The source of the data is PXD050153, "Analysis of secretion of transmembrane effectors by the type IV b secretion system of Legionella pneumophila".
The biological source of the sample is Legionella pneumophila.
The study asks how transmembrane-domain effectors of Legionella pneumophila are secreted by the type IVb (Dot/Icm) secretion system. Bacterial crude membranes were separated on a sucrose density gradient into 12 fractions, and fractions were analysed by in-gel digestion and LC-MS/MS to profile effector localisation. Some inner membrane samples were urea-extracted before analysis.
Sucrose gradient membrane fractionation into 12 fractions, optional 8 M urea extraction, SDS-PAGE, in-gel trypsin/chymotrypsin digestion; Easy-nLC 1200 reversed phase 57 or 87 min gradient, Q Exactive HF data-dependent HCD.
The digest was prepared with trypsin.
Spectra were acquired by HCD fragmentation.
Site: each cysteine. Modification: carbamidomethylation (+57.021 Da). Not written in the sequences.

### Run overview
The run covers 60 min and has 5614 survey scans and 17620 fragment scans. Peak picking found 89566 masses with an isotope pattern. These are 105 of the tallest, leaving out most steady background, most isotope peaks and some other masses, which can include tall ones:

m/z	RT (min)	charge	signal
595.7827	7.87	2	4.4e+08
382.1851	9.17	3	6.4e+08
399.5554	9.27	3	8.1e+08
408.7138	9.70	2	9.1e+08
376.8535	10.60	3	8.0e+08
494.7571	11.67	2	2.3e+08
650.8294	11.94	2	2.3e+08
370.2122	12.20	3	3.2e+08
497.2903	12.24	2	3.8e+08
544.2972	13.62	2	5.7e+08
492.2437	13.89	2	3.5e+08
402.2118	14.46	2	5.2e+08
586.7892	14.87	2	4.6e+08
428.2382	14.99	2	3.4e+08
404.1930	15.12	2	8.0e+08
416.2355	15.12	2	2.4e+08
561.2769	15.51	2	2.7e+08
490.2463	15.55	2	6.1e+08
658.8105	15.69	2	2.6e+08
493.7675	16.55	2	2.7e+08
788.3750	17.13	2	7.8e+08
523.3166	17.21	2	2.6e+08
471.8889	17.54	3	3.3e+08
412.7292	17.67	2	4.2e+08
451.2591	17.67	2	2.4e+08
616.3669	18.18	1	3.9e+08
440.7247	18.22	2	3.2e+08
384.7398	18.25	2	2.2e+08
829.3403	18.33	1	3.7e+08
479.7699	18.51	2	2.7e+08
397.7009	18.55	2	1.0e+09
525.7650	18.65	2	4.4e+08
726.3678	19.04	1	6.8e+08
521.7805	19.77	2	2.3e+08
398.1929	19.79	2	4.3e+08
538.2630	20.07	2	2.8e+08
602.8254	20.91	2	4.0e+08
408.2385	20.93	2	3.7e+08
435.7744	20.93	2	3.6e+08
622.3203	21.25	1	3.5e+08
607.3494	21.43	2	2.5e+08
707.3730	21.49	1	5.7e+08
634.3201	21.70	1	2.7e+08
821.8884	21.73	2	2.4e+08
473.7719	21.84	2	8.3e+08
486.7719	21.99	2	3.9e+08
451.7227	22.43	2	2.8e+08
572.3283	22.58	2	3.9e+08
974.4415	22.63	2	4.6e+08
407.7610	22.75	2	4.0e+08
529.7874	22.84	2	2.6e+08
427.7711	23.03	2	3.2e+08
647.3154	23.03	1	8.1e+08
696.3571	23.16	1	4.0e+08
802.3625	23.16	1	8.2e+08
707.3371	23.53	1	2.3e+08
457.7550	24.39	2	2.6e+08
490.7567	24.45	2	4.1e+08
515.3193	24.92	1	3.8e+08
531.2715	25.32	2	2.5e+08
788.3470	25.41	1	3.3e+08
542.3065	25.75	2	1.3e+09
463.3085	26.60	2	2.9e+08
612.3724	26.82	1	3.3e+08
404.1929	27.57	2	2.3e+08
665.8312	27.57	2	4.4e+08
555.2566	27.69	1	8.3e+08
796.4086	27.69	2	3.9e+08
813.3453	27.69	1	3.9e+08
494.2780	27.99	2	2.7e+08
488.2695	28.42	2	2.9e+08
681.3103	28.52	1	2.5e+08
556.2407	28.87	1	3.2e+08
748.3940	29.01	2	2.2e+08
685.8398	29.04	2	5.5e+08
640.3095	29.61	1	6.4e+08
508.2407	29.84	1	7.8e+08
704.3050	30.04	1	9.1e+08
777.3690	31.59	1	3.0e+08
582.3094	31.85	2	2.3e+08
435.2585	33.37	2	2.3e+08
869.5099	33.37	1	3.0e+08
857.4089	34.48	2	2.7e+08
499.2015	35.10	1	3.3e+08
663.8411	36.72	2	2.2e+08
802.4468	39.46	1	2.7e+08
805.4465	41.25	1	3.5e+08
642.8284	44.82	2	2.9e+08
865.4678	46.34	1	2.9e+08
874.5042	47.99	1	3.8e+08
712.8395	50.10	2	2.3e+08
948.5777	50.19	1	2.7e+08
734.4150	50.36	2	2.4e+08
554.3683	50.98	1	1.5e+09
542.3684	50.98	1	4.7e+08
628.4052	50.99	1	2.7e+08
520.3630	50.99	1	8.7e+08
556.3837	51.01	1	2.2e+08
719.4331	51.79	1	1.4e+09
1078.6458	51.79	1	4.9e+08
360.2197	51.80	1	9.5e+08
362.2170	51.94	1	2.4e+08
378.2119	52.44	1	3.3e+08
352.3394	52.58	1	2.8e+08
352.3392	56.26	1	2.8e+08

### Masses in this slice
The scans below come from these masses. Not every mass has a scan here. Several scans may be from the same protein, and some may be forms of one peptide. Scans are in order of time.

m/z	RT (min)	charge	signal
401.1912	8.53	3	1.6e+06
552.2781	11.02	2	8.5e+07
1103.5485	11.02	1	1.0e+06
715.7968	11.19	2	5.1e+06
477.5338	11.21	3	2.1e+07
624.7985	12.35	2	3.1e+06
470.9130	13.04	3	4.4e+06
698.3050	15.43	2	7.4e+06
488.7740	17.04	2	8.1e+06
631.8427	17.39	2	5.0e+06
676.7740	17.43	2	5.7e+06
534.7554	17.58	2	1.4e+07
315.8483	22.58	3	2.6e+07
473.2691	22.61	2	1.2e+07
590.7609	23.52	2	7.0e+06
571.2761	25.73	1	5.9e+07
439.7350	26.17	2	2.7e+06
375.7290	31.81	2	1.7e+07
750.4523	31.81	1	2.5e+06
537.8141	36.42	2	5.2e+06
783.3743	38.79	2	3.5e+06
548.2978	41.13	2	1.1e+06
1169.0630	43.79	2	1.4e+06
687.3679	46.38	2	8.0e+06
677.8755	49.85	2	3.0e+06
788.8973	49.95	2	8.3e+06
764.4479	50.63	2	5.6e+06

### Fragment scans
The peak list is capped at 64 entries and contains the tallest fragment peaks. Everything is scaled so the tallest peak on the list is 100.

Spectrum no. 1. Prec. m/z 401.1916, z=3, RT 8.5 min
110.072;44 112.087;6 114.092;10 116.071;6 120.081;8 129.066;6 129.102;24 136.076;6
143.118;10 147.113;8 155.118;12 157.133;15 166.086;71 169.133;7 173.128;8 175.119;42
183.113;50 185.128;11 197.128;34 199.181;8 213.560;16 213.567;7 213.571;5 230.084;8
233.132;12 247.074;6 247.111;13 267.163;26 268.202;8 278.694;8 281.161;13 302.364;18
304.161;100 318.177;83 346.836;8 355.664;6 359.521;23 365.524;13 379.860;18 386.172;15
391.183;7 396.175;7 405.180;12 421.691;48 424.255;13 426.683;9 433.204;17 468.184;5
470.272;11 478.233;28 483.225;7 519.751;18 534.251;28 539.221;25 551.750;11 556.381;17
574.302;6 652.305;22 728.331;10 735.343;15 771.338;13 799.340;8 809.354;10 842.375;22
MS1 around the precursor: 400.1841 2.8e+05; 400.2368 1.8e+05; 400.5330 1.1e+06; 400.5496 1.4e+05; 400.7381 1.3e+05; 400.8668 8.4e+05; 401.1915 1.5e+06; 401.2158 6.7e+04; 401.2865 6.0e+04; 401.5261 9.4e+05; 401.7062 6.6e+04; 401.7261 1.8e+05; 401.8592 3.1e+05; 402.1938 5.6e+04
Marked peaks: none made
Ranked matches: unknown

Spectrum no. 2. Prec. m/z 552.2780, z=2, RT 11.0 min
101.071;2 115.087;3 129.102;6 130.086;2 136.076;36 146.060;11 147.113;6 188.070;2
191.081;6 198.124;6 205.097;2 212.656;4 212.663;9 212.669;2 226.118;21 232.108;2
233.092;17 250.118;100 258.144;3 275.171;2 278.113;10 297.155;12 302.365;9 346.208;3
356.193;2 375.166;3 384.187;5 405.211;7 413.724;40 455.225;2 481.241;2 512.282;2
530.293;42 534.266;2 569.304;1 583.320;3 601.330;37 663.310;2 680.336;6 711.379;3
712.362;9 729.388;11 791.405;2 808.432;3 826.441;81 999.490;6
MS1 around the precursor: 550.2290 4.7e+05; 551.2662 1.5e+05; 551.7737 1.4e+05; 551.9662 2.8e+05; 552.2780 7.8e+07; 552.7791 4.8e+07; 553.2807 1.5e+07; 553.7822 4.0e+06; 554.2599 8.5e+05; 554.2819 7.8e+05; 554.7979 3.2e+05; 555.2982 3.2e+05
Marked peaks:
m/z 147.113: y1 +K
m/z 275.171: y2 +Q
m/z 346.208: y3 +A
m/z 530.293: y5 +PS
m/z 601.330: y6 +A
m/z 729.388: y7 +Q
m/z 826.441: y8 +P
m/z 413.724: y8++
m/z 278.113: b2 +NY
m/z 375.166: b3 +P
m/z 129.102: y1-H2O
m/z 130.086: y1-NH3
m/z 258.144: y2-NH3
m/z 512.282: y5-H2O
m/z 583.320: y6-H2O
m/z 711.379: y7-H2O
m/z 712.362: y7-NH3
m/z 356.193: y7-H2O++
m/z 808.432: y8-H2O
m/z 405.211: y8-NH3++
m/z 250.118: a2
m/z 198.124: internal PQ-CO
m/z 226.118: internal PQ
m/z 297.155: internal PQA
m/z 384.187: internal QAPS
m/z 481.241: internal PQAPS
m/z 101.071: immonium Q
m/z 136.076: immonium Y
Ranked matches:
1. NYPQAPSAQK 99%

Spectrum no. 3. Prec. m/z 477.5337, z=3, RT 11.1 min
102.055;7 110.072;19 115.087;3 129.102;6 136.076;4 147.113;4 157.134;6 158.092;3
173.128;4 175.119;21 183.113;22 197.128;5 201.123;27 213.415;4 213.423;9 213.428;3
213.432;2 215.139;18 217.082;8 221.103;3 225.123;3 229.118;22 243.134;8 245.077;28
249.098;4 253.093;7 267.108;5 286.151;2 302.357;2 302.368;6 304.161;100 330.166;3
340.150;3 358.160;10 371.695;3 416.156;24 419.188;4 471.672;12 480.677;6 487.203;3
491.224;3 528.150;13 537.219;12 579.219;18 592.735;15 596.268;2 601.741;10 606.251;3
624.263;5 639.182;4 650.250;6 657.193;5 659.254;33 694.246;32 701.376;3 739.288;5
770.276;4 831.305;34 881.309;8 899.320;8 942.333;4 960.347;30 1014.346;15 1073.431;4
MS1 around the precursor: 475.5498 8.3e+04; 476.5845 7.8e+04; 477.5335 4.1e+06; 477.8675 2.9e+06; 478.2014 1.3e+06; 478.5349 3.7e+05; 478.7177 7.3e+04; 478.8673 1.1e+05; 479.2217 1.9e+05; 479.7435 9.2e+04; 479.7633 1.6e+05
Marked peaks:
m/z 175.119: y1 +R
m/z 304.161: y2 +E
m/z 419.188: y3 +D
m/z 579.219: y4 +C
m/z 694.246: y5 +D
m/z 831.305: y6 +H
m/z 416.156: y6++
m/z 960.347: y7 +E
m/z 480.677: y7++
m/z 1073.431: y8 +I
m/z 537.219: y8++
m/z 601.741: y9++ +E
m/z 659.254: y10++ +D
m/z 229.118: b2 +LD
m/z 358.160: b3 +E
m/z 158.092: y1-NH3
m/z 286.151: y2-H2O
m/z 942.333: y7-H2O
m/z 471.672: y7-H2O++
m/z 592.735: y9-H2O++
m/z 650.250: y10-H2O++
m/z 340.150: b3-H2O
m/z 201.123: a2
m/z 330.166: a3
m/z 215.139: internal EI-CO
m/z 217.082: internal DE-CO
m/z 225.123: internal EI-H2O
m/z 243.134: internal EI
m/z 245.077: internal DE
m/z 249.098: internal EH-H2O
m/z 253.093: internal HD
m/z 267.108: internal EH
m/z 487.203: internal DEIE
m/z 528.150: internal HDCD
m/z 102.055: immonium E
m/z 110.072: immonium H
Ranked matches:
1. LDEIEHDCDER 99%

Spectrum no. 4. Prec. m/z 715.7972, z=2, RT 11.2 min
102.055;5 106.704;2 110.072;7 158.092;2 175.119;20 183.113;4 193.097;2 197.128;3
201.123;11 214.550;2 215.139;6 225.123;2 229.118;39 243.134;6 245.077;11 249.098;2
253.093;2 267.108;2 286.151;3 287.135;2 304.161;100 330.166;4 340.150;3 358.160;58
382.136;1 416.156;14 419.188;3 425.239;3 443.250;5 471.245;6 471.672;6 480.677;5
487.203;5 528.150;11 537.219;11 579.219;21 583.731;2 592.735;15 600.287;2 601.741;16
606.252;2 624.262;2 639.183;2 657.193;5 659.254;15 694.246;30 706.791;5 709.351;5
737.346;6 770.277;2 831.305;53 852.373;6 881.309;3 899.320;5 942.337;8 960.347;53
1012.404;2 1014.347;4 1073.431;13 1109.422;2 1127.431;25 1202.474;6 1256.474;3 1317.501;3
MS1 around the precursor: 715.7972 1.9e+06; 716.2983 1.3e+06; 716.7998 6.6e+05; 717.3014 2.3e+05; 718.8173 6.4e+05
Same neutral mass as scan 3, at another charge and at about the same time. Recurring here: scan 3's y6, y6++, y7, y7++, y8, y8++, y9++ and y10++.
Marked peaks:
m/z 175.119: y1 +R
m/z 304.161: y2 +E
m/z 419.188: y3 +D
m/z 579.219: y4 +C
m/z 694.246: y5 +D
m/z 831.305: y6 +H
m/z 416.156: y6++
m/z 960.347: y7 +E
m/z 480.677: y7++
m/z 1073.431: y8 +I
m/z 537.219: y8++
m/z 1202.474: y9 +E
m/z 601.741: y9++
m/z 1317.501: y10 +D
m/z 659.254: y10++
m/z 229.118: b2 +LD
m/z 358.160: b3 +E
m/z 471.245: b4 +I
m/z 600.287: b5 +E
m/z 737.346: b6 +H
m/z 852.373: b7 +D
m/z 1012.404: b8 +C
m/z 1127.431: b9 +D
m/z 1256.474: b10 +E
m/z 158.092: y1-NH3
m/z 286.151: y2-H2O
m/z 287.135: y2-NH3
m/z 942.337: y7-H2O
m/z 471.672: y7-H2O++
m/z 592.735: y9-H2O++
m/z 340.150: b3-H2O
m/z 1109.422: b9-H2O
m/z 201.123: a2
m/z 330.166: a3
m/z 443.250: a4
m/z 709.351: a6
m/z 706.791: precursor-H2O++
m/z 215.139: internal EI-CO
m/z 225.123: internal EI-H2O
m/z 243.134: internal EI
m/z 245.077: internal DE
m/z 249.098: internal EH-H2O
m/z 253.093: internal HD
m/z 267.108: internal EH
m/z 382.136: internal EHD
m/z 487.203: internal DEIE
m/z 528.150: internal HDCD
m/z 102.055: immonium E
m/z 110.072: immonium H
Ranked matches:
1. LDEIEHDCDER 99%

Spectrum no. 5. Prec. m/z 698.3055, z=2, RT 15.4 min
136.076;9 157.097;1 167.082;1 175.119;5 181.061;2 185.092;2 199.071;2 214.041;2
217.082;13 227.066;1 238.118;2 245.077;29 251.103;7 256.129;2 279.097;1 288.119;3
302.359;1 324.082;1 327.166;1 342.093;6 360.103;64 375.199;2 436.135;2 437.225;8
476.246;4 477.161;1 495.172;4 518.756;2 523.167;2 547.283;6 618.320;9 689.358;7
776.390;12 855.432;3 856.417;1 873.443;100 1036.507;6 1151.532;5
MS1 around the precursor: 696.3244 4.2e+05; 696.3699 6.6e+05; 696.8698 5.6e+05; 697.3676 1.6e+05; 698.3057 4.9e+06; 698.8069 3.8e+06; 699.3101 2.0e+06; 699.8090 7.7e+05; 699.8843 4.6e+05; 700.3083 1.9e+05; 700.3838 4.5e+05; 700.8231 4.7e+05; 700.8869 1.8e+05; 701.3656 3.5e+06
Marked peaks:
m/z 175.119: y1 +R
m/z 375.199: y3 +AE
m/z 476.246: y4 +T
m/z 547.283: y5 +A
m/z 618.320: y6 +A
m/z 689.358: y7 +A
m/z 776.390: y8 +S
m/z 873.443: y9 +P
m/z 437.225: y9++
m/z 1036.507: y10 +Y
m/z 518.756: y10++
m/z 1151.532: y11 +D
m/z 245.077: b2 +DE
m/z 360.103: b3 +D
m/z 523.167: b4 +Y
m/z 855.432: y9-H2O
m/z 856.417: y9-NH3
m/z 227.066: b2-H2O
m/z 342.093: b3-H2O
m/z 217.082: a2
m/z 495.172: a4
m/z 157.097: internal PS-CO
m/z 167.082: internal PS-H2O
m/z 185.092: internal PS
m/z 238.118: internal PSA-H2O
m/z 251.103: internal DY-CO
m/z 256.129: internal PSA
m/z 279.097: internal DY
m/z 327.166: internal PSAA
m/z 136.076: immonium Y
Ranked matches:
1. DEDYPSAAATAER 99%

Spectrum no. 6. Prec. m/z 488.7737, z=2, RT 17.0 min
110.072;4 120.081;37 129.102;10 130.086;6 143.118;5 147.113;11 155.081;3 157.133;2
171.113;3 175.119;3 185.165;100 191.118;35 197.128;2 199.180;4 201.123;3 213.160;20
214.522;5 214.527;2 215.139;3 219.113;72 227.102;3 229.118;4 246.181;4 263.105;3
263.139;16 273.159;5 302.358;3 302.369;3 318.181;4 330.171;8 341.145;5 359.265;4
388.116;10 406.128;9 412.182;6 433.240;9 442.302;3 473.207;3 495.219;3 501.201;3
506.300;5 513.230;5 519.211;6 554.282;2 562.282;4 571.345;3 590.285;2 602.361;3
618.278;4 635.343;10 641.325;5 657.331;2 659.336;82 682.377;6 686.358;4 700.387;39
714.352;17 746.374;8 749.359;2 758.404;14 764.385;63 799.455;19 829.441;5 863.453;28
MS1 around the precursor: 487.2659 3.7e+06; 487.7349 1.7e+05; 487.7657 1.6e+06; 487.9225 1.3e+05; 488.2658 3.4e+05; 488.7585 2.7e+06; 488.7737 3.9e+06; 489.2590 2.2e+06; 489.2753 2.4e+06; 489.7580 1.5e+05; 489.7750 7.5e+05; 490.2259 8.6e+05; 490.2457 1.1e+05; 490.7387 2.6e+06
Marked peaks:
m/z 147.113: y1 +K
m/z 246.181: y2 +V
m/z 359.265: y3 +I
m/z 506.300: y4 +M[+15.9949]
m/z 635.343: y5 +E
m/z 764.385: y6 +E
m/z 863.453: y7 +V
m/z 213.160: b2 +IV
m/z 618.278: b5 +EEM[+15.9949]
m/z 129.102: y1-H2O
m/z 130.086: y1-NH3
m/z 442.302: y4-CH4SO
m/z 571.345: y5-CH4SO
m/z 700.387: y6-CH4SO
m/z 746.374: y6-H2O
m/z 799.455: y7-CH4SO
m/z 554.282: b5-CH4SO
m/z 185.165: a2
m/z 590.285: a5
m/z 388.116: internal EEM[+15.9949]-H2O
m/z 406.128: internal EEM[+15.9949]
m/z 519.211: internal EEM[+15.9949]I
Ranked matches:
1. IVEEM[+15.9949]IVK 99%

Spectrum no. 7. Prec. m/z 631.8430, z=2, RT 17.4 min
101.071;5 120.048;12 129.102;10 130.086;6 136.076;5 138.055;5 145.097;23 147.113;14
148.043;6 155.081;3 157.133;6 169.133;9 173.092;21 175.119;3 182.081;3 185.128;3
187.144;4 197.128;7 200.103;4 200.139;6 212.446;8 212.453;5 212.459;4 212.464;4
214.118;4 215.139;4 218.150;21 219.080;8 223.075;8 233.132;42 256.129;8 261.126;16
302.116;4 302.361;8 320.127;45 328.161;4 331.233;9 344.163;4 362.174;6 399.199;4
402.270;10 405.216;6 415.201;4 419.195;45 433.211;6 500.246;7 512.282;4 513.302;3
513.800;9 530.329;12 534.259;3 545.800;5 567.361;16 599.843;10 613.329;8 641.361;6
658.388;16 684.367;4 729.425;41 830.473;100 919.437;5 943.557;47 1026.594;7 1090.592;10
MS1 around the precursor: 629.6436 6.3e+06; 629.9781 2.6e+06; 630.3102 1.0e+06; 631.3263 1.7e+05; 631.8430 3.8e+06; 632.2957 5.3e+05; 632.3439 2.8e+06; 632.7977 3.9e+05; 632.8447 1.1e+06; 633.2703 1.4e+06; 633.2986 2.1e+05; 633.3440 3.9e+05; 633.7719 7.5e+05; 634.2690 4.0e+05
Marked peaks:
m/z 147.113: y1 +K
m/z 218.150: y2 +A
m/z 331.233: y3 +L
m/z 402.270: y4 +A
m/z 530.329: y5 +Q
m/z 658.388: y6 +Q
m/z 729.425: y7 +A
m/z 830.473: y8 +T
m/z 943.557: y9 +I
m/z 1090.592: y10 +M[+15.9949]
m/z 545.800: y10++
m/z 173.092: b2 +TA
m/z 320.127: b3 +M[+15.9949]
m/z 433.211: b4 +I
m/z 534.259: b5 +T
m/z 129.102: y1-H2O
m/z 130.086: y1-NH3
m/z 200.139: y2-H2O
m/z 513.302: y5-NH3
m/z 641.361: y6-NH3
m/z 1026.594: y10-CH4SO
m/z 513.800: y10-CH4SO++
m/z 155.081: b2-H2O
m/z 256.129: b3-CH4SO
m/z 302.116: b3-H2O
m/z 415.201: b4-H2O
m/z 145.097: a2
m/z 405.216: a4
m/z 599.843: precursor-CH4SO++
m/z 157.133: internal AL-CO
m/z 185.128: internal AL
m/z 187.144: internal IT-CO
m/z 197.128: internal IT-H2O
m/z 200.103: internal AQ
m/z 215.139: internal IT
m/z 219.080: internal AM[+15.9949]
m/z 233.132: internal M[+15.9949]I-CO
m/z 261.126: internal M[+15.9949]I
m/z 328.161: internal AQQ
m/z 344.163: internal M[+15.9949]IT-H2O
m/z 362.174: internal M[+15.9949]IT
m/z 399.199: internal AQQA
m/z 101.071: immonium Q
Ranked matches:
1. TAM[+15.9949]ITAQQALAK 99%

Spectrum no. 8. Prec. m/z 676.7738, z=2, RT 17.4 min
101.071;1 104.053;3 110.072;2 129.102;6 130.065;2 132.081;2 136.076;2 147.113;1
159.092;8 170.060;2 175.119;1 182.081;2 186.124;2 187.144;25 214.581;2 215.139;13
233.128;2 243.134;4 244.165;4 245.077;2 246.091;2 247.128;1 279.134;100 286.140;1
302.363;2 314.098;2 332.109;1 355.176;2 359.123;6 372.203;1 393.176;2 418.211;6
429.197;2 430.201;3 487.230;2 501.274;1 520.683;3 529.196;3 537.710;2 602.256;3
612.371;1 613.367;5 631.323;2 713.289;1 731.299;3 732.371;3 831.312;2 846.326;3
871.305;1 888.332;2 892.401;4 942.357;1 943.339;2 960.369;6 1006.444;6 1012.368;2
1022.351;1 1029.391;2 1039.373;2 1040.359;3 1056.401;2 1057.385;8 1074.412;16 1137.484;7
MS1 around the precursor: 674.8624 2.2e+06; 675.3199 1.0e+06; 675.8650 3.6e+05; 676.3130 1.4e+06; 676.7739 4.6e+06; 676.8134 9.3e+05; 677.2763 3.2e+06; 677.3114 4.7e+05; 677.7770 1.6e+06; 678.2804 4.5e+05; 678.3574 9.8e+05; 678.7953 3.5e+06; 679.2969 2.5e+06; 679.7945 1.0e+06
Marked peaks:
m/z 182.081: y1 +Y
m/z 279.134: y2 +P
m/z 393.176: y3 +N
m/z 372.203: b3 +WGK
m/z 487.230: b4 +D
m/z 602.256: b5 +D
m/z 731.299: b6 +E
m/z 846.326: b7 +D
m/z 960.369: b8 +N
m/z 1074.412: b9 +N
m/z 537.710: b9++
m/z 355.176: b3-NH3
m/z 713.289: b6-H2O
m/z 942.357: b8-H2O
m/z 943.339: b8-NH3
m/z 1056.401: b9-H2O
m/z 1057.385: b9-NH3
m/z 529.196: b9-NH3++
m/z 186.124: internal GK
m/z 245.077: internal DE
m/z 136.076: immonium Y
m/z 159.092: immonium W
Ranked matches:
1. WGKDDEDNNPY 99%

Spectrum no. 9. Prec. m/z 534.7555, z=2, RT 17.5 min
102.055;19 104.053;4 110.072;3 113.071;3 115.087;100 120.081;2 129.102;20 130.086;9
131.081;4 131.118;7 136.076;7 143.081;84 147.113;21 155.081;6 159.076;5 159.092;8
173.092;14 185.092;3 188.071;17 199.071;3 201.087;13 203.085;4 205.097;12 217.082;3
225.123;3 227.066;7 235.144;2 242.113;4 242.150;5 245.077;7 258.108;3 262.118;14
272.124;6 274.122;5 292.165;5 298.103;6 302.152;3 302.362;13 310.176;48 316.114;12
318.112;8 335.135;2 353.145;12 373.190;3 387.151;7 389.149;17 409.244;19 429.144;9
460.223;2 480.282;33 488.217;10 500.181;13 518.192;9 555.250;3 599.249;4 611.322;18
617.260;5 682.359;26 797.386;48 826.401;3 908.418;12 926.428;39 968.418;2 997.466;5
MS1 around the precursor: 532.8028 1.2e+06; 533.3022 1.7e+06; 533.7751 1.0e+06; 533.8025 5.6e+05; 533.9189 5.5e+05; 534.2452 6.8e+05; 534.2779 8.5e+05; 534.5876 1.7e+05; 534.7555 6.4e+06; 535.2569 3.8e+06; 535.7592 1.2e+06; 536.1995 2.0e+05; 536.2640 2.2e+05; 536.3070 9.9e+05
Marked peaks:
m/z 147.113: y1 +K
m/z 310.176: y2 +Y
m/z 409.244: y3 +V
m/z 480.282: y4 +A
m/z 611.322: y5 +M
m/z 682.359: y6 +A
m/z 797.386: y7 +D
m/z 926.428: y8 +E
m/z 997.466: y9 +A
m/z 143.081: b2 +AA
m/z 272.124: b3 +E
m/z 387.151: b4 +D
m/z 129.102: y1-H2O
m/z 130.086: y1-NH3
m/z 292.165: y2-H2O
m/z 908.418: y8-H2O
m/z 115.087: a2
m/z 173.092: internal AE-CO
m/z 201.087: internal AE
m/z 203.085: internal AM
m/z 217.082: internal ED-CO
m/z 227.066: internal ED-H2O
m/z 245.077: internal ED
m/z 274.122: internal AMA
m/z 298.103: internal AED-H2O
m/z 302.152: internal MAV
m/z 316.114: internal AED
m/z 318.112: internal DAM
m/z 373.190: internal AMAV
m/z 389.149: internal DAMA
m/z 102.055: immonium E
m/z 104.053: immonium M
m/z 136.076: immonium Y
Ranked matches:
1. AAEDAMAVYK 99%

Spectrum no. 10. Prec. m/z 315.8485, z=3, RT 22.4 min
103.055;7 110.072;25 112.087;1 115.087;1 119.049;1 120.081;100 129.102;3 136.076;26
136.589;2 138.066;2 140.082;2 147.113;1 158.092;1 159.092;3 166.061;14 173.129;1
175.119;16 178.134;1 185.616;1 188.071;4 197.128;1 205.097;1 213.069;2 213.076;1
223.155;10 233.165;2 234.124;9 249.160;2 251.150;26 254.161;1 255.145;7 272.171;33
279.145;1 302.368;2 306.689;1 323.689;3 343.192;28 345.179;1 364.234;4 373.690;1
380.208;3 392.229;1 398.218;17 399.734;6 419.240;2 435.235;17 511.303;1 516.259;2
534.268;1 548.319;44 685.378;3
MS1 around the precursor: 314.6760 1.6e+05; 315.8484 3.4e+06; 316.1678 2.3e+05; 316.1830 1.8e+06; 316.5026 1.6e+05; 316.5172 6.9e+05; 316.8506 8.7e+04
Marked peaks:
m/z 175.119: y1 +R
m/z 272.171: y2 +P
m/z 136.589: y2++
m/z 435.235: y3 +Y
m/z 548.319: y4 +L
m/z 685.378: y5 +H
m/z 343.192: y5++
m/z 399.734: y6++ +I
m/z 398.218: b3 +FIH
m/z 511.303: b4 +L
m/z 158.092: y1-NH3
m/z 254.161: y2-H2O
m/z 255.145: y2-NH3
m/z 380.208: b3-H2O
m/z 233.165: a2
m/z 223.155: internal IH-CO
m/z 251.150: internal IH
m/z 364.234: internal IHL
m/z 110.072: immonium H
m/z 112.087: immonium R-NH3
m/z 120.081: immonium F
m/z 136.076: immonium Y
Ranked matches:
1. FIHLYPR 99%

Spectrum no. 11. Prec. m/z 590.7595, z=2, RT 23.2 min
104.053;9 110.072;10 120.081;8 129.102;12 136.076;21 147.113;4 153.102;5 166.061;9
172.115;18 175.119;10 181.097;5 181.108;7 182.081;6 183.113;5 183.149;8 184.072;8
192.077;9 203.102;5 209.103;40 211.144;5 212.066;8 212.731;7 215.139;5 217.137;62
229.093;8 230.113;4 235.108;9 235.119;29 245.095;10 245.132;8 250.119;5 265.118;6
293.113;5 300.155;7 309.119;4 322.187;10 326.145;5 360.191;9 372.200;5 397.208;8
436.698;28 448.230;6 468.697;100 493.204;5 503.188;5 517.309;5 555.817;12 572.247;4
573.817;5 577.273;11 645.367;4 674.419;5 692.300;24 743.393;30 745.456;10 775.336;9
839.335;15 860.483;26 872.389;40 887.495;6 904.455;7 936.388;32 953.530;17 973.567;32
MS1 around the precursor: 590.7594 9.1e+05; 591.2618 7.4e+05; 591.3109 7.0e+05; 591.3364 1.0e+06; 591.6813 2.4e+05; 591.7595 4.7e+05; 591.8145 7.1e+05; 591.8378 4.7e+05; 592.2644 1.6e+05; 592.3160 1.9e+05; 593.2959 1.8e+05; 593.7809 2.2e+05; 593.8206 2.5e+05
Marked peaks:
m/z 175.119: y1 +R
m/z 448.230: y3 +SW
m/z 577.273: y4 +E
m/z 692.300: y5 +D
m/z 839.335: y6 +M[+15.9949]
m/z 936.388: y7 +P
m/z 468.697: y7++
m/z 245.132: b2 +ML
m/z 775.336: y6-CH4SO
m/z 872.389: y7-CH4SO
m/z 436.698: y7-CH4SO++
m/z 217.137: a2
m/z 104.053: immonium M
Ranked matches:
1. MLPM[+15.9949]DESWR 99%

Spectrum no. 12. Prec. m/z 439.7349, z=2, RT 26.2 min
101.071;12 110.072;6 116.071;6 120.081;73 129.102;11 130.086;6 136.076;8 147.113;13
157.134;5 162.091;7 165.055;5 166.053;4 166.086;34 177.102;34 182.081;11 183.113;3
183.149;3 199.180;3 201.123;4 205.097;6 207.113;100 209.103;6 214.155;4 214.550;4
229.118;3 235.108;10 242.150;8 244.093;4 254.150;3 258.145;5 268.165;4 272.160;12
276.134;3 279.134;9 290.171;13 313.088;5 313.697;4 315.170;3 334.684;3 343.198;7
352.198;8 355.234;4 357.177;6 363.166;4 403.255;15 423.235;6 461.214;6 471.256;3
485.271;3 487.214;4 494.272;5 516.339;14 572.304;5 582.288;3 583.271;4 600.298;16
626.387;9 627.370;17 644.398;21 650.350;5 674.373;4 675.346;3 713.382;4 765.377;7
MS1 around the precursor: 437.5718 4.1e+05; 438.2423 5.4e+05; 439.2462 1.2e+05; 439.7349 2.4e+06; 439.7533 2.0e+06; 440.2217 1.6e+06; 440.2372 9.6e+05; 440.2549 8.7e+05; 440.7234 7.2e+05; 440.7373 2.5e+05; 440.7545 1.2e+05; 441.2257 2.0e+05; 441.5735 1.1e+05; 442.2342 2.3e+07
Marked peaks:
m/z 166.086: y1 +F
m/z 650.350: y5
m/z 765.377: y6 +D
m/z 229.118: b2 +LD
m/z 471.256: b4 +KN
m/z 600.298: b5 +E
m/z 713.382: b6 +L
m/z 582.288: b5-H2O
m/z 583.271: b5-NH3
m/z 201.123: a2
m/z 572.304: a5
m/z 357.177: internal NEL
m/z 485.271: internal KNEL
m/z 487.214: internal DKNE
m/z 120.081: immonium F
Ranked matches:
1. LDKNELF 50%
2. IDKNEIF 50%

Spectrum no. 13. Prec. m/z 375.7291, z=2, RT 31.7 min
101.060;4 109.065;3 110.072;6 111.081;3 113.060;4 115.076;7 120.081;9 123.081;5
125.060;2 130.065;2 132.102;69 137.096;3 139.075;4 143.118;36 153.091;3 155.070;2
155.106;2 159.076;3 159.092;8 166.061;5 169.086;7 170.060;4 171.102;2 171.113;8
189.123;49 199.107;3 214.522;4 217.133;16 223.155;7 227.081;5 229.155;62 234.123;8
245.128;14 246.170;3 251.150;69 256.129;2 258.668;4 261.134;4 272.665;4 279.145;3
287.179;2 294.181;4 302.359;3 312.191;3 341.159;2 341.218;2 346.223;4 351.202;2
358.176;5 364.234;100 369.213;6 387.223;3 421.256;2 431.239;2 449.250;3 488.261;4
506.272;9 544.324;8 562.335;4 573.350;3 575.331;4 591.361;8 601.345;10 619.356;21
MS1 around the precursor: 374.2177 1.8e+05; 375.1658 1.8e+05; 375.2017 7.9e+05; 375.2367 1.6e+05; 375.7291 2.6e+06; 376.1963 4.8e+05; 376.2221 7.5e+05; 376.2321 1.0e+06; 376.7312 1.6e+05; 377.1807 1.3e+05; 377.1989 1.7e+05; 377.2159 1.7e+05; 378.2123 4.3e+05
Marked peaks:
m/z 132.102: y1 +L
m/z 189.123: y2 +G
m/z 387.223: y4 +PT
m/z 251.150: b2 +LH
m/z 364.234: b3 +L
m/z 562.335: b5 +PT
m/z 619.356: b6 +G
m/z 171.113: y2-H2O
m/z 369.213: y4-H2O
m/z 346.223: b3-H2O
m/z 544.324: b5-H2O
m/z 272.665: b5-H2O++
m/z 601.345: b6-H2O
m/z 223.155: a2
m/z 591.361: a6
m/z 159.076: internal TG
m/z 199.107: internal PT
m/z 256.129: internal PTG
m/z 294.181: internal LPT-H2O
m/z 312.191: internal LPT
m/z 449.250: internal HLPT
m/z 110.072: immonium H
Ranked matches:
1. LHLPTGL 85%

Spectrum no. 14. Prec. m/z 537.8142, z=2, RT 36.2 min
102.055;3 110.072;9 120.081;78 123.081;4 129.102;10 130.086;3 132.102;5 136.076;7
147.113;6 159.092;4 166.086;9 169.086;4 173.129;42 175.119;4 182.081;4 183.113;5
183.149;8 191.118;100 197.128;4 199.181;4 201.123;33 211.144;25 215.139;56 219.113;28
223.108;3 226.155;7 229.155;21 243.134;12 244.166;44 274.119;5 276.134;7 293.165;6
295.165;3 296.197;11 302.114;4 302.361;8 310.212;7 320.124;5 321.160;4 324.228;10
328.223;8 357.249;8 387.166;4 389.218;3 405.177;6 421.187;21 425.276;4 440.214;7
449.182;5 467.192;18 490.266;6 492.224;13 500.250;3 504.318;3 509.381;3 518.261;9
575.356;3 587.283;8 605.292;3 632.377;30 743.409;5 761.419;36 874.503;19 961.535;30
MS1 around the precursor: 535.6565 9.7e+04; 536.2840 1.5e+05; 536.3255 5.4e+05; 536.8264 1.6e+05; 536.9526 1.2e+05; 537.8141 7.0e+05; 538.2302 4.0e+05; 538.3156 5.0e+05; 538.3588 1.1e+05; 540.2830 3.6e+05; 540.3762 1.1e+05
Marked peaks:
m/z 147.113: y1 +K
m/z 244.166: y2 +P
m/z 357.249: y3 +L
m/z 504.318: y4 +F
m/z 575.356: y5 +A
m/z 632.377: y6 +G
m/z 761.419: y7 +E
m/z 874.503: y8 +I
m/z 961.535: y9 +S
m/z 201.123: b2 +IS
m/z 129.102: y1-H2O
m/z 130.086: y1-NH3
m/z 226.155: y2-H2O
m/z 743.409: y7-H2O
m/z 183.113: b2-H2O
m/z 296.197: b3-H2O
m/z 173.129: a2
m/z 183.149: internal LP-CO
m/z 191.118: internal AF-CO
m/z 211.144: internal LP
m/z 215.139: internal IE-CO
m/z 219.113: internal AF
m/z 243.134: internal IE
m/z 276.134: internal GAF
m/z 389.218: internal GAFL
m/z 405.177: internal EGAF
m/z 102.055: immonium E
m/z 120.081: immonium F
Ranked matches:
1. ISIEGAFLPK 99%

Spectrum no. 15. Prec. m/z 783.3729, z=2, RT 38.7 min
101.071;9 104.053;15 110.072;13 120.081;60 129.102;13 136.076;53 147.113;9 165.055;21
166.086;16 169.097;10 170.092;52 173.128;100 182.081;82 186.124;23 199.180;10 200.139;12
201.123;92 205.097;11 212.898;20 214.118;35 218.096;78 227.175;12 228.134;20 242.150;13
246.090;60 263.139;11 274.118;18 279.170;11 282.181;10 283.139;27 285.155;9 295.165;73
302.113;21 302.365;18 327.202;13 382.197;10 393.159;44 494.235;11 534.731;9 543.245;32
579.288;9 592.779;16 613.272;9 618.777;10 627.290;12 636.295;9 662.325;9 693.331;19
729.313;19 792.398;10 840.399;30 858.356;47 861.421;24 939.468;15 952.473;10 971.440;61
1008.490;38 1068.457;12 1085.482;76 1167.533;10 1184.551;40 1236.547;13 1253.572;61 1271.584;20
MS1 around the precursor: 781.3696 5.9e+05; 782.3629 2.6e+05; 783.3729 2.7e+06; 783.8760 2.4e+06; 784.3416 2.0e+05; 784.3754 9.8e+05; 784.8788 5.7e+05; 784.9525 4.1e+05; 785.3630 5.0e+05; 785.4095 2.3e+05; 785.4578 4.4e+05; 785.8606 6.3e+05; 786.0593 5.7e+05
Marked peaks:
m/z 182.081: y1 +Y
m/z 295.165: y2 +L
m/z 382.197: y3 +S
m/z 246.090: b2 +NM
m/z 393.159: b3 +F
m/z 729.313: b6 +AQH
m/z 858.356: b7 +E
m/z 971.440: b8 +L
m/z 1085.482: b9 +N
m/z 543.245: b9++
m/z 1184.551: b10 +V
m/z 592.779: b10++
m/z 1271.584: b11 +S
m/z 636.295: b11++
m/z 1068.457: b9-NH3
m/z 534.731: b9-NH3++
m/z 1167.533: b10-NH3
m/z 1253.572: b11-H2O
m/z 627.290: b11-H2O++
m/z 218.096: a2
m/z 173.128: internal SL-CO
m/z 186.124: internal NV-CO
m/z 200.139: internal LN-CO
m/z 201.123: internal SL
m/z 214.118: internal NV
m/z 228.134: internal LN
m/z 327.202: internal LNV
m/z 494.235: internal HELN
m/z 101.071: immonium Q
m/z 104.053: immonium M
m/z 110.072: immonium H
m/z 120.081: immonium F
m/z 136.076: immonium Y
Ranked matches:
1. NMFAQHELNVSLY 99%

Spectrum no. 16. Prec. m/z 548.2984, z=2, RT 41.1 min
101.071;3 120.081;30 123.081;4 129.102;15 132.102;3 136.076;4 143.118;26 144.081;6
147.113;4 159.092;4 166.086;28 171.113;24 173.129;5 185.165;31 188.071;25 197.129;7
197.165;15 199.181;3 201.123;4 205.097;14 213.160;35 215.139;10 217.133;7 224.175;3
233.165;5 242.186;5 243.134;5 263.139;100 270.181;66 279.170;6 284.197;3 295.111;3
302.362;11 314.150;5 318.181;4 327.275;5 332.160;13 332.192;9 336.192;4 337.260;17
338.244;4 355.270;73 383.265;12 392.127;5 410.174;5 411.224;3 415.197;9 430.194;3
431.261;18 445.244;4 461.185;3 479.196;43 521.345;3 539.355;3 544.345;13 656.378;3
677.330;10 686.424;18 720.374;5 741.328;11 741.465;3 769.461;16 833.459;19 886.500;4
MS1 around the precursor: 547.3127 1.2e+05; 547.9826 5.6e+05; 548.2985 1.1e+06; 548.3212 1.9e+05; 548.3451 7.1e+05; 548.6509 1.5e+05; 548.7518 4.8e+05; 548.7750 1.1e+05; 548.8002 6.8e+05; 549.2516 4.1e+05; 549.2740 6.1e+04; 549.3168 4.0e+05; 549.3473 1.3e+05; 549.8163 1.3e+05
Marked peaks:
m/z 166.086: y1 +F
m/z 263.139: y2 +P
m/z 410.174: y3 +M[+15.9949]
m/z 741.328: y6 +PSF
m/z 242.186: b2 +KL
m/z 355.270: b3 +I
m/z 539.355: b5 +PS
m/z 270.181: b5++
m/z 686.424: b6 +F
m/z 833.459: b7 +M[+15.9949]
m/z 677.330: y6-CH4SO
m/z 224.175: b2-H2O
m/z 337.260: b3-H2O
m/z 338.244: b3-NH3
m/z 521.345: b5-H2O
m/z 769.461: b7-CH4SO
m/z 327.275: a3
m/z 295.111: internal FM[+15.9949]
m/z 314.150: internal PSF-H2O
m/z 332.160: internal PSF
m/z 445.244: internal IPSF
m/z 479.196: internal PSFM[+15.9949]
m/z 120.081: immonium F
Ranked matches:
1. KLIPSFM[+15.9949]PF 99%

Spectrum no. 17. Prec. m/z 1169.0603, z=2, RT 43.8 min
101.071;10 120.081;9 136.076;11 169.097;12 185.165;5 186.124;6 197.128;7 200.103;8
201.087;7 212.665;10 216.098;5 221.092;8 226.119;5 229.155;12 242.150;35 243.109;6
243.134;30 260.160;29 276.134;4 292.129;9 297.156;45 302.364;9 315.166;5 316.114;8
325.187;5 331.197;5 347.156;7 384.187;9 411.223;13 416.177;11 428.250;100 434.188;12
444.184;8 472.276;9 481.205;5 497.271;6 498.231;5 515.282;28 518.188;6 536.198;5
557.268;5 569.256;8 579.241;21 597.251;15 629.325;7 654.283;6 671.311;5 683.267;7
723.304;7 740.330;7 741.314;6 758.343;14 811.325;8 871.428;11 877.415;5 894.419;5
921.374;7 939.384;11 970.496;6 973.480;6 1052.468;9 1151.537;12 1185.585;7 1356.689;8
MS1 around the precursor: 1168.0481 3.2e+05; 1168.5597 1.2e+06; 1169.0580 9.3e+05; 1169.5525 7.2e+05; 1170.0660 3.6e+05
Marked peaks: none made
Ranked matches: unknown

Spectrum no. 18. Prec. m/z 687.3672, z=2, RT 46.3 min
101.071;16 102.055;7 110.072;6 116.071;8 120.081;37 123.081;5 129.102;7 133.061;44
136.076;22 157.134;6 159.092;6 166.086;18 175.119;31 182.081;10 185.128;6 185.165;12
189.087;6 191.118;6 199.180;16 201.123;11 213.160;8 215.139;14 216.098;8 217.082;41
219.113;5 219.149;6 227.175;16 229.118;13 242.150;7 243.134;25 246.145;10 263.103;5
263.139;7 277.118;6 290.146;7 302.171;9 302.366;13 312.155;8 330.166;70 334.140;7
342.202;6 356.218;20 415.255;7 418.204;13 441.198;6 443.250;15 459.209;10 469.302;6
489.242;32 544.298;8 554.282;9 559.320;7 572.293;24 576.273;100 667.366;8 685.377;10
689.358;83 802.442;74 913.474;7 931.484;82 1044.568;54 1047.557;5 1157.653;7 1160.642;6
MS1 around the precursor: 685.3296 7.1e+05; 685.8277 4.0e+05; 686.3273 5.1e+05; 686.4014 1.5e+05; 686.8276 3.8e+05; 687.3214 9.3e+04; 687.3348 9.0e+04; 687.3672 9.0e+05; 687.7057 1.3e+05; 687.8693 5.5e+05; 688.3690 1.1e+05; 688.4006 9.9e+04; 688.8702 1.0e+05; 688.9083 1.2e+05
Marked peaks:
m/z 175.119: y1 +R
m/z 290.146: y2 +D
m/z 418.204: y3 +Q
m/z 489.242: y4 +A
m/z 576.273: y5 +S
m/z 689.358: y6 +L
m/z 802.442: y7 +L
m/z 931.484: y8 +E
m/z 1044.568: y9 +L
m/z 1157.653: y10 +I
m/z 217.082: b2 +TD
m/z 330.166: b3 +I
m/z 443.250: b4 +L
m/z 572.293: b5 +E
m/z 685.377: b6 +L
m/z 913.474: y8-H2O
m/z 312.155: b3-H2O
m/z 554.282: b5-H2O
m/z 667.366: b6-H2O
m/z 189.087: a2
m/z 302.171: a3
m/z 415.255: a4
m/z 544.298: a5
m/z 199.180: internal IL-CO
m/z 201.123: internal LS
m/z 215.139: internal LE-CO
m/z 227.175: internal IL
m/z 229.118: internal DI
m/z 243.134: internal LE
m/z 342.202: internal DIL
m/z 356.218: internal ILE
m/z 469.302: internal ILEL
m/z 101.071: immonium Q
m/z 102.055: immonium E
Ranked matches:
1. TDILELLSAQDR 99%

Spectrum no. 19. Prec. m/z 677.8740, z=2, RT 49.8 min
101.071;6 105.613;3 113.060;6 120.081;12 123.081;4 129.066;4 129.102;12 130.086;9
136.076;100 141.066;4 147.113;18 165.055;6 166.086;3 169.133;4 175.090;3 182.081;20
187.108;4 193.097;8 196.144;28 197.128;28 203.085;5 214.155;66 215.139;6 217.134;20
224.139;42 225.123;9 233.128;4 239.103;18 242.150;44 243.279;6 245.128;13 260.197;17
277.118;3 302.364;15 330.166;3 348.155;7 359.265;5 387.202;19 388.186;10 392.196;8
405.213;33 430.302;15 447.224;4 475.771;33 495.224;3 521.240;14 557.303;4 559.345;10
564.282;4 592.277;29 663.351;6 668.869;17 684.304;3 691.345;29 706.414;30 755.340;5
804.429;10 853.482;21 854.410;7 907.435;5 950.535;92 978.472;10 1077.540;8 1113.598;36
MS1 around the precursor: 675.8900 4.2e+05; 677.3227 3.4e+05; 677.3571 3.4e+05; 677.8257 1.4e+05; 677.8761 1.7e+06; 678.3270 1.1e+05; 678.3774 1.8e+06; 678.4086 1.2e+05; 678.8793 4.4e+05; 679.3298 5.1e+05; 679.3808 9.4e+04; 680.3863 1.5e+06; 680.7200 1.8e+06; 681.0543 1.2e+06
Marked peaks:
m/z 147.113: y1 +K
m/z 260.197: y2 +L
m/z 359.265: y3 +V
m/z 430.302: y4 +A
m/z 559.345: y5 +E
m/z 706.414: y6 +F
m/z 853.482: y7 +F
m/z 950.535: y8 +P
m/z 475.771: y8++
m/z 1113.598: y9 +Y
m/z 557.303: y9++
m/z 242.150: b2 +QL
m/z 405.213: b3 +Y
m/z 129.102: y1-H2O
m/z 130.086: y1-NH3
m/z 224.139: b2-H2O
m/z 225.123: b2-NH3
m/z 387.202: b3-H2O
m/z 388.186: b3-NH3
m/z 907.435: b7-H2O
m/z 978.472: b8-H2O
m/z 1077.540: b9-H2O
m/z 101.071: a1
m/z 214.155: a2
m/z 668.869: precursor-H2O++
m/z 217.134: internal PF-CO
m/z 245.128: internal PF
m/z 277.118: internal FE
m/z 348.155: internal FEA
m/z 392.196: internal PFF
m/z 447.224: internal FEAV
m/z 495.224: internal FFEA
m/z 521.240: internal PFFE
m/z 592.277: internal PFFEA
m/z 691.345: internal PFFEAV
m/z 120.081: immonium F
m/z 136.076: immonium Y
Ranked matches:
1. QLYPFFEAVLK 99%

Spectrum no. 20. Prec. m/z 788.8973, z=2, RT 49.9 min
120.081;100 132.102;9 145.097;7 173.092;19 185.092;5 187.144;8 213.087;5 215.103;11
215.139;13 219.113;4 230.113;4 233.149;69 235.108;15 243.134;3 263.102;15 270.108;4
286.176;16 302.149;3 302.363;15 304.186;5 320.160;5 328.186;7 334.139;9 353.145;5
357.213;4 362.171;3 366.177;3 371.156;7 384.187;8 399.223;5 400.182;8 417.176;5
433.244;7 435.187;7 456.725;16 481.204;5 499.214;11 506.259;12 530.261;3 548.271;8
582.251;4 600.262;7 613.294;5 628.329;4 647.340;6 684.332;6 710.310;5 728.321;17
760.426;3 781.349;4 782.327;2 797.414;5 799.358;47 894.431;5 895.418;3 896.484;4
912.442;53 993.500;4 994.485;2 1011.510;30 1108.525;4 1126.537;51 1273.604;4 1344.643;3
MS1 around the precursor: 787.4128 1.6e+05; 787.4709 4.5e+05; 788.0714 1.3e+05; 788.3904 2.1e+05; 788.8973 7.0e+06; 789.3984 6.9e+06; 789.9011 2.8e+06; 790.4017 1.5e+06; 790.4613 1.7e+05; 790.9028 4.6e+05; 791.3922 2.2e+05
Marked peaks:
m/z 132.102: y1 +L
m/z 233.149: y2 +T
m/z 304.186: y3 +A
m/z 213.087: b2 +DP
m/z 270.108: b3 +G
m/z 371.156: b4 +T
m/z 499.214: b5 +Q
m/z 600.262: b6 +T
m/z 728.321: b7 +Q
m/z 799.358: b8 +A
m/z 912.442: b9 +L
m/z 1011.510: b10 +V
m/z 1126.537: b11 +D
m/z 1273.604: b12 +F
m/z 1344.643: b13 +A
m/z 215.139: y2-H2O
m/z 286.176: y3-H2O
m/z 433.244: y4-H2O
m/z 548.271: y5-H2O
m/z 647.340: y6-H2O
m/z 760.426: y7-H2O
m/z 353.145: b4-H2O
m/z 481.204: b5-H2O
m/z 582.251: b6-H2O
m/z 710.310: b7-H2O
m/z 781.349: b8-H2O
m/z 782.327: b8-NH3
m/z 894.431: b9-H2O
m/z 895.418: b9-NH3
m/z 993.500: b10-H2O
m/z 994.485: b10-NH3
m/z 1108.525: b11-H2O
m/z 185.092: a2
m/z 145.097: internal AT-CO
m/z 173.092: internal AT
m/z 215.103: internal VD
m/z 219.113: internal FA
m/z 230.113: internal TQ
m/z 235.108: internal DF-CO
m/z 263.102: internal DF
m/z 302.149: internal FAT-H2O
m/z 320.160: internal FAT
m/z 328.186: internal LVD
m/z 334.139: internal DFA
m/z 362.171: internal VDF
m/z 384.187: internal PGTQ
m/z 399.223: internal ALVD
m/z 435.187: internal DFAT
m/z 613.294: internal PGTQTQ
m/z 120.081: immonium F
Ranked matches:
1. DPGTQTQALVDFATL 98%

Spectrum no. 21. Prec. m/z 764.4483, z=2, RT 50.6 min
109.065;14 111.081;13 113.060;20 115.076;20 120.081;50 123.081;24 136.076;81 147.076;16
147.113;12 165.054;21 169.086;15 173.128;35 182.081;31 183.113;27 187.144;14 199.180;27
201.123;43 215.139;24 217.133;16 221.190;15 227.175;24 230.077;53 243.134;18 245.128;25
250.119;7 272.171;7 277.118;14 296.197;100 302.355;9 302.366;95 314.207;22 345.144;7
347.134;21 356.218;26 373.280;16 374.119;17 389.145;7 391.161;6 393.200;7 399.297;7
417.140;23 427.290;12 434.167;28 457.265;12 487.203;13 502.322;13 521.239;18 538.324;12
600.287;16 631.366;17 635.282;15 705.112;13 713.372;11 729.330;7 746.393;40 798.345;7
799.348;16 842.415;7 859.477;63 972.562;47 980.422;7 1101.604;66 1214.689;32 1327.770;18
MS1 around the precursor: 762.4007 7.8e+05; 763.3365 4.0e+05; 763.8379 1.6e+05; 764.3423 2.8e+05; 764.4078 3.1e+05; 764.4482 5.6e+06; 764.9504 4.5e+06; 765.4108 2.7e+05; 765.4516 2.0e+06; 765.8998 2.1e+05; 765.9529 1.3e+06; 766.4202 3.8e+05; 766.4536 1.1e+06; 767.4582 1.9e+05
Marked peaks:
m/z 147.113: y1 +K
m/z 373.280: y3 +IL
m/z 502.322: y4 +E
m/z 631.366: y5 +E
m/z 746.393: y6 +D
m/z 859.477: y7 +I
m/z 972.562: y8 +L
m/z 1101.604: y9 +E
m/z 1214.689: y10 +L
m/z 1327.770: y11 +L
m/z 201.123: b2 +VT
m/z 314.207: b3 +L
m/z 427.290: b4 +L
m/z 183.113: b2-H2O
m/z 296.197: b3-H2O
m/z 538.324: b5-H2O
m/z 173.128: a2
m/z 399.297: a4
m/z 356.218: internal LLE
m/z 374.119: internal DEE
m/z 457.265: internal TLLE
m/z 487.203: internal IDEE
Ranked matches:
1. VTLLELIDEEILK 65%
2. VTILELIDEEILK 30%

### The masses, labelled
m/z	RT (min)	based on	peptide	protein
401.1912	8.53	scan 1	no label	-
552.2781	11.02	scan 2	NYPQAPSAQK	comL
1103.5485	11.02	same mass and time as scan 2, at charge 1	NYPQAPSAQK	comL
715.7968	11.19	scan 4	LDEIEHDCDER	Putative phosphate transport regulator (A0A129EV21)
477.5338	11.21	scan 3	LDEIEHDCDER	Putative phosphate transport regulator (A0A129EV21)
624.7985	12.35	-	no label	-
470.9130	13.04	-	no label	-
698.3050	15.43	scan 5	DEDYPSAAATAER	comL
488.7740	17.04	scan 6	IVEEM[+15.9949]IVK	Putative phosphate transport regulator (A0A129EV21)
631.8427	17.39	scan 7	TAM[+15.9949]ITAQQALAK	SURF1-like protein (A0AAN5T0U8)
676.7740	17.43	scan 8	WGKDDEDNNPY	comL
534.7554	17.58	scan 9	AAEDAMAVYK	comL
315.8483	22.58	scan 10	FIHLYPR	comL
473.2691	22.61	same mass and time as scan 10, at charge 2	FIHLYPR	comL
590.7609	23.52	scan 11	MLPM[+15.9949]DESWR	comL
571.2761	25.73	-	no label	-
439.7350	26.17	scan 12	LDKNELF (I or L uncertain)	SURF1-like protein (A0AAN5T0U8)
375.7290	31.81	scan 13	LHLPTGL	Putative phosphate transport regulator (A0A129EV21)
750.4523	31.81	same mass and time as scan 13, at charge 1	LHLPTGL	Putative phosphate transport regulator (A0A129EV21)
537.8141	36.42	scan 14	ISIEGAFLPK	SURF1-like protein (A0AAN5T0U8)
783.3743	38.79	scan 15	NMFAQHELNVSLY	comL
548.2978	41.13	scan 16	KLIPSFM[+15.9949]PF	Putative phosphate transport regulator (A0A129EV21)
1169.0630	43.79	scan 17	no label	-
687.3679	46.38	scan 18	TDILELLSAQDR	Putative phosphate transport regulator (A0A129EV21)
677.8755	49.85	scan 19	QLYPFFEAVLK	Putative phosphate transport regulator (A0A129EV21)
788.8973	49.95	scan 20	DPGTQTQALVDFATL	comL
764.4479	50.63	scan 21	VTLLELIDEEILK (I or L uncertain)	SURF1-like protein (A0AAN5T0U8)

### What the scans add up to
- Scans 2, 5, 8, 9, 10, 11, 15 and 20: 8 peptides of Outer membrane protein assembly factor BamD (comL, A0A128QRY2). These scans cover residues 22-32, 87-106, 132-155, 177-189, 209-218 and 235-244 of its 257 residues.
- Scans 3, 4, 6, 13, 16, 18 and 19: 6 peptides of Putative phosphate transport regulator (NCTC12000_00718, A0A129EV21). These scans cover residues 29-39, 68-74, 81-92, 114-122 and 155-173 of its 223 residues.
- Scans 7, 12, 14 and 21: 4 peptides of SURF1-like protein (JBJ86_08900, A0AAN5T0U8). These scans cover residues 43-54, 73-82, 164-176 and 190-196 of its 242 residues.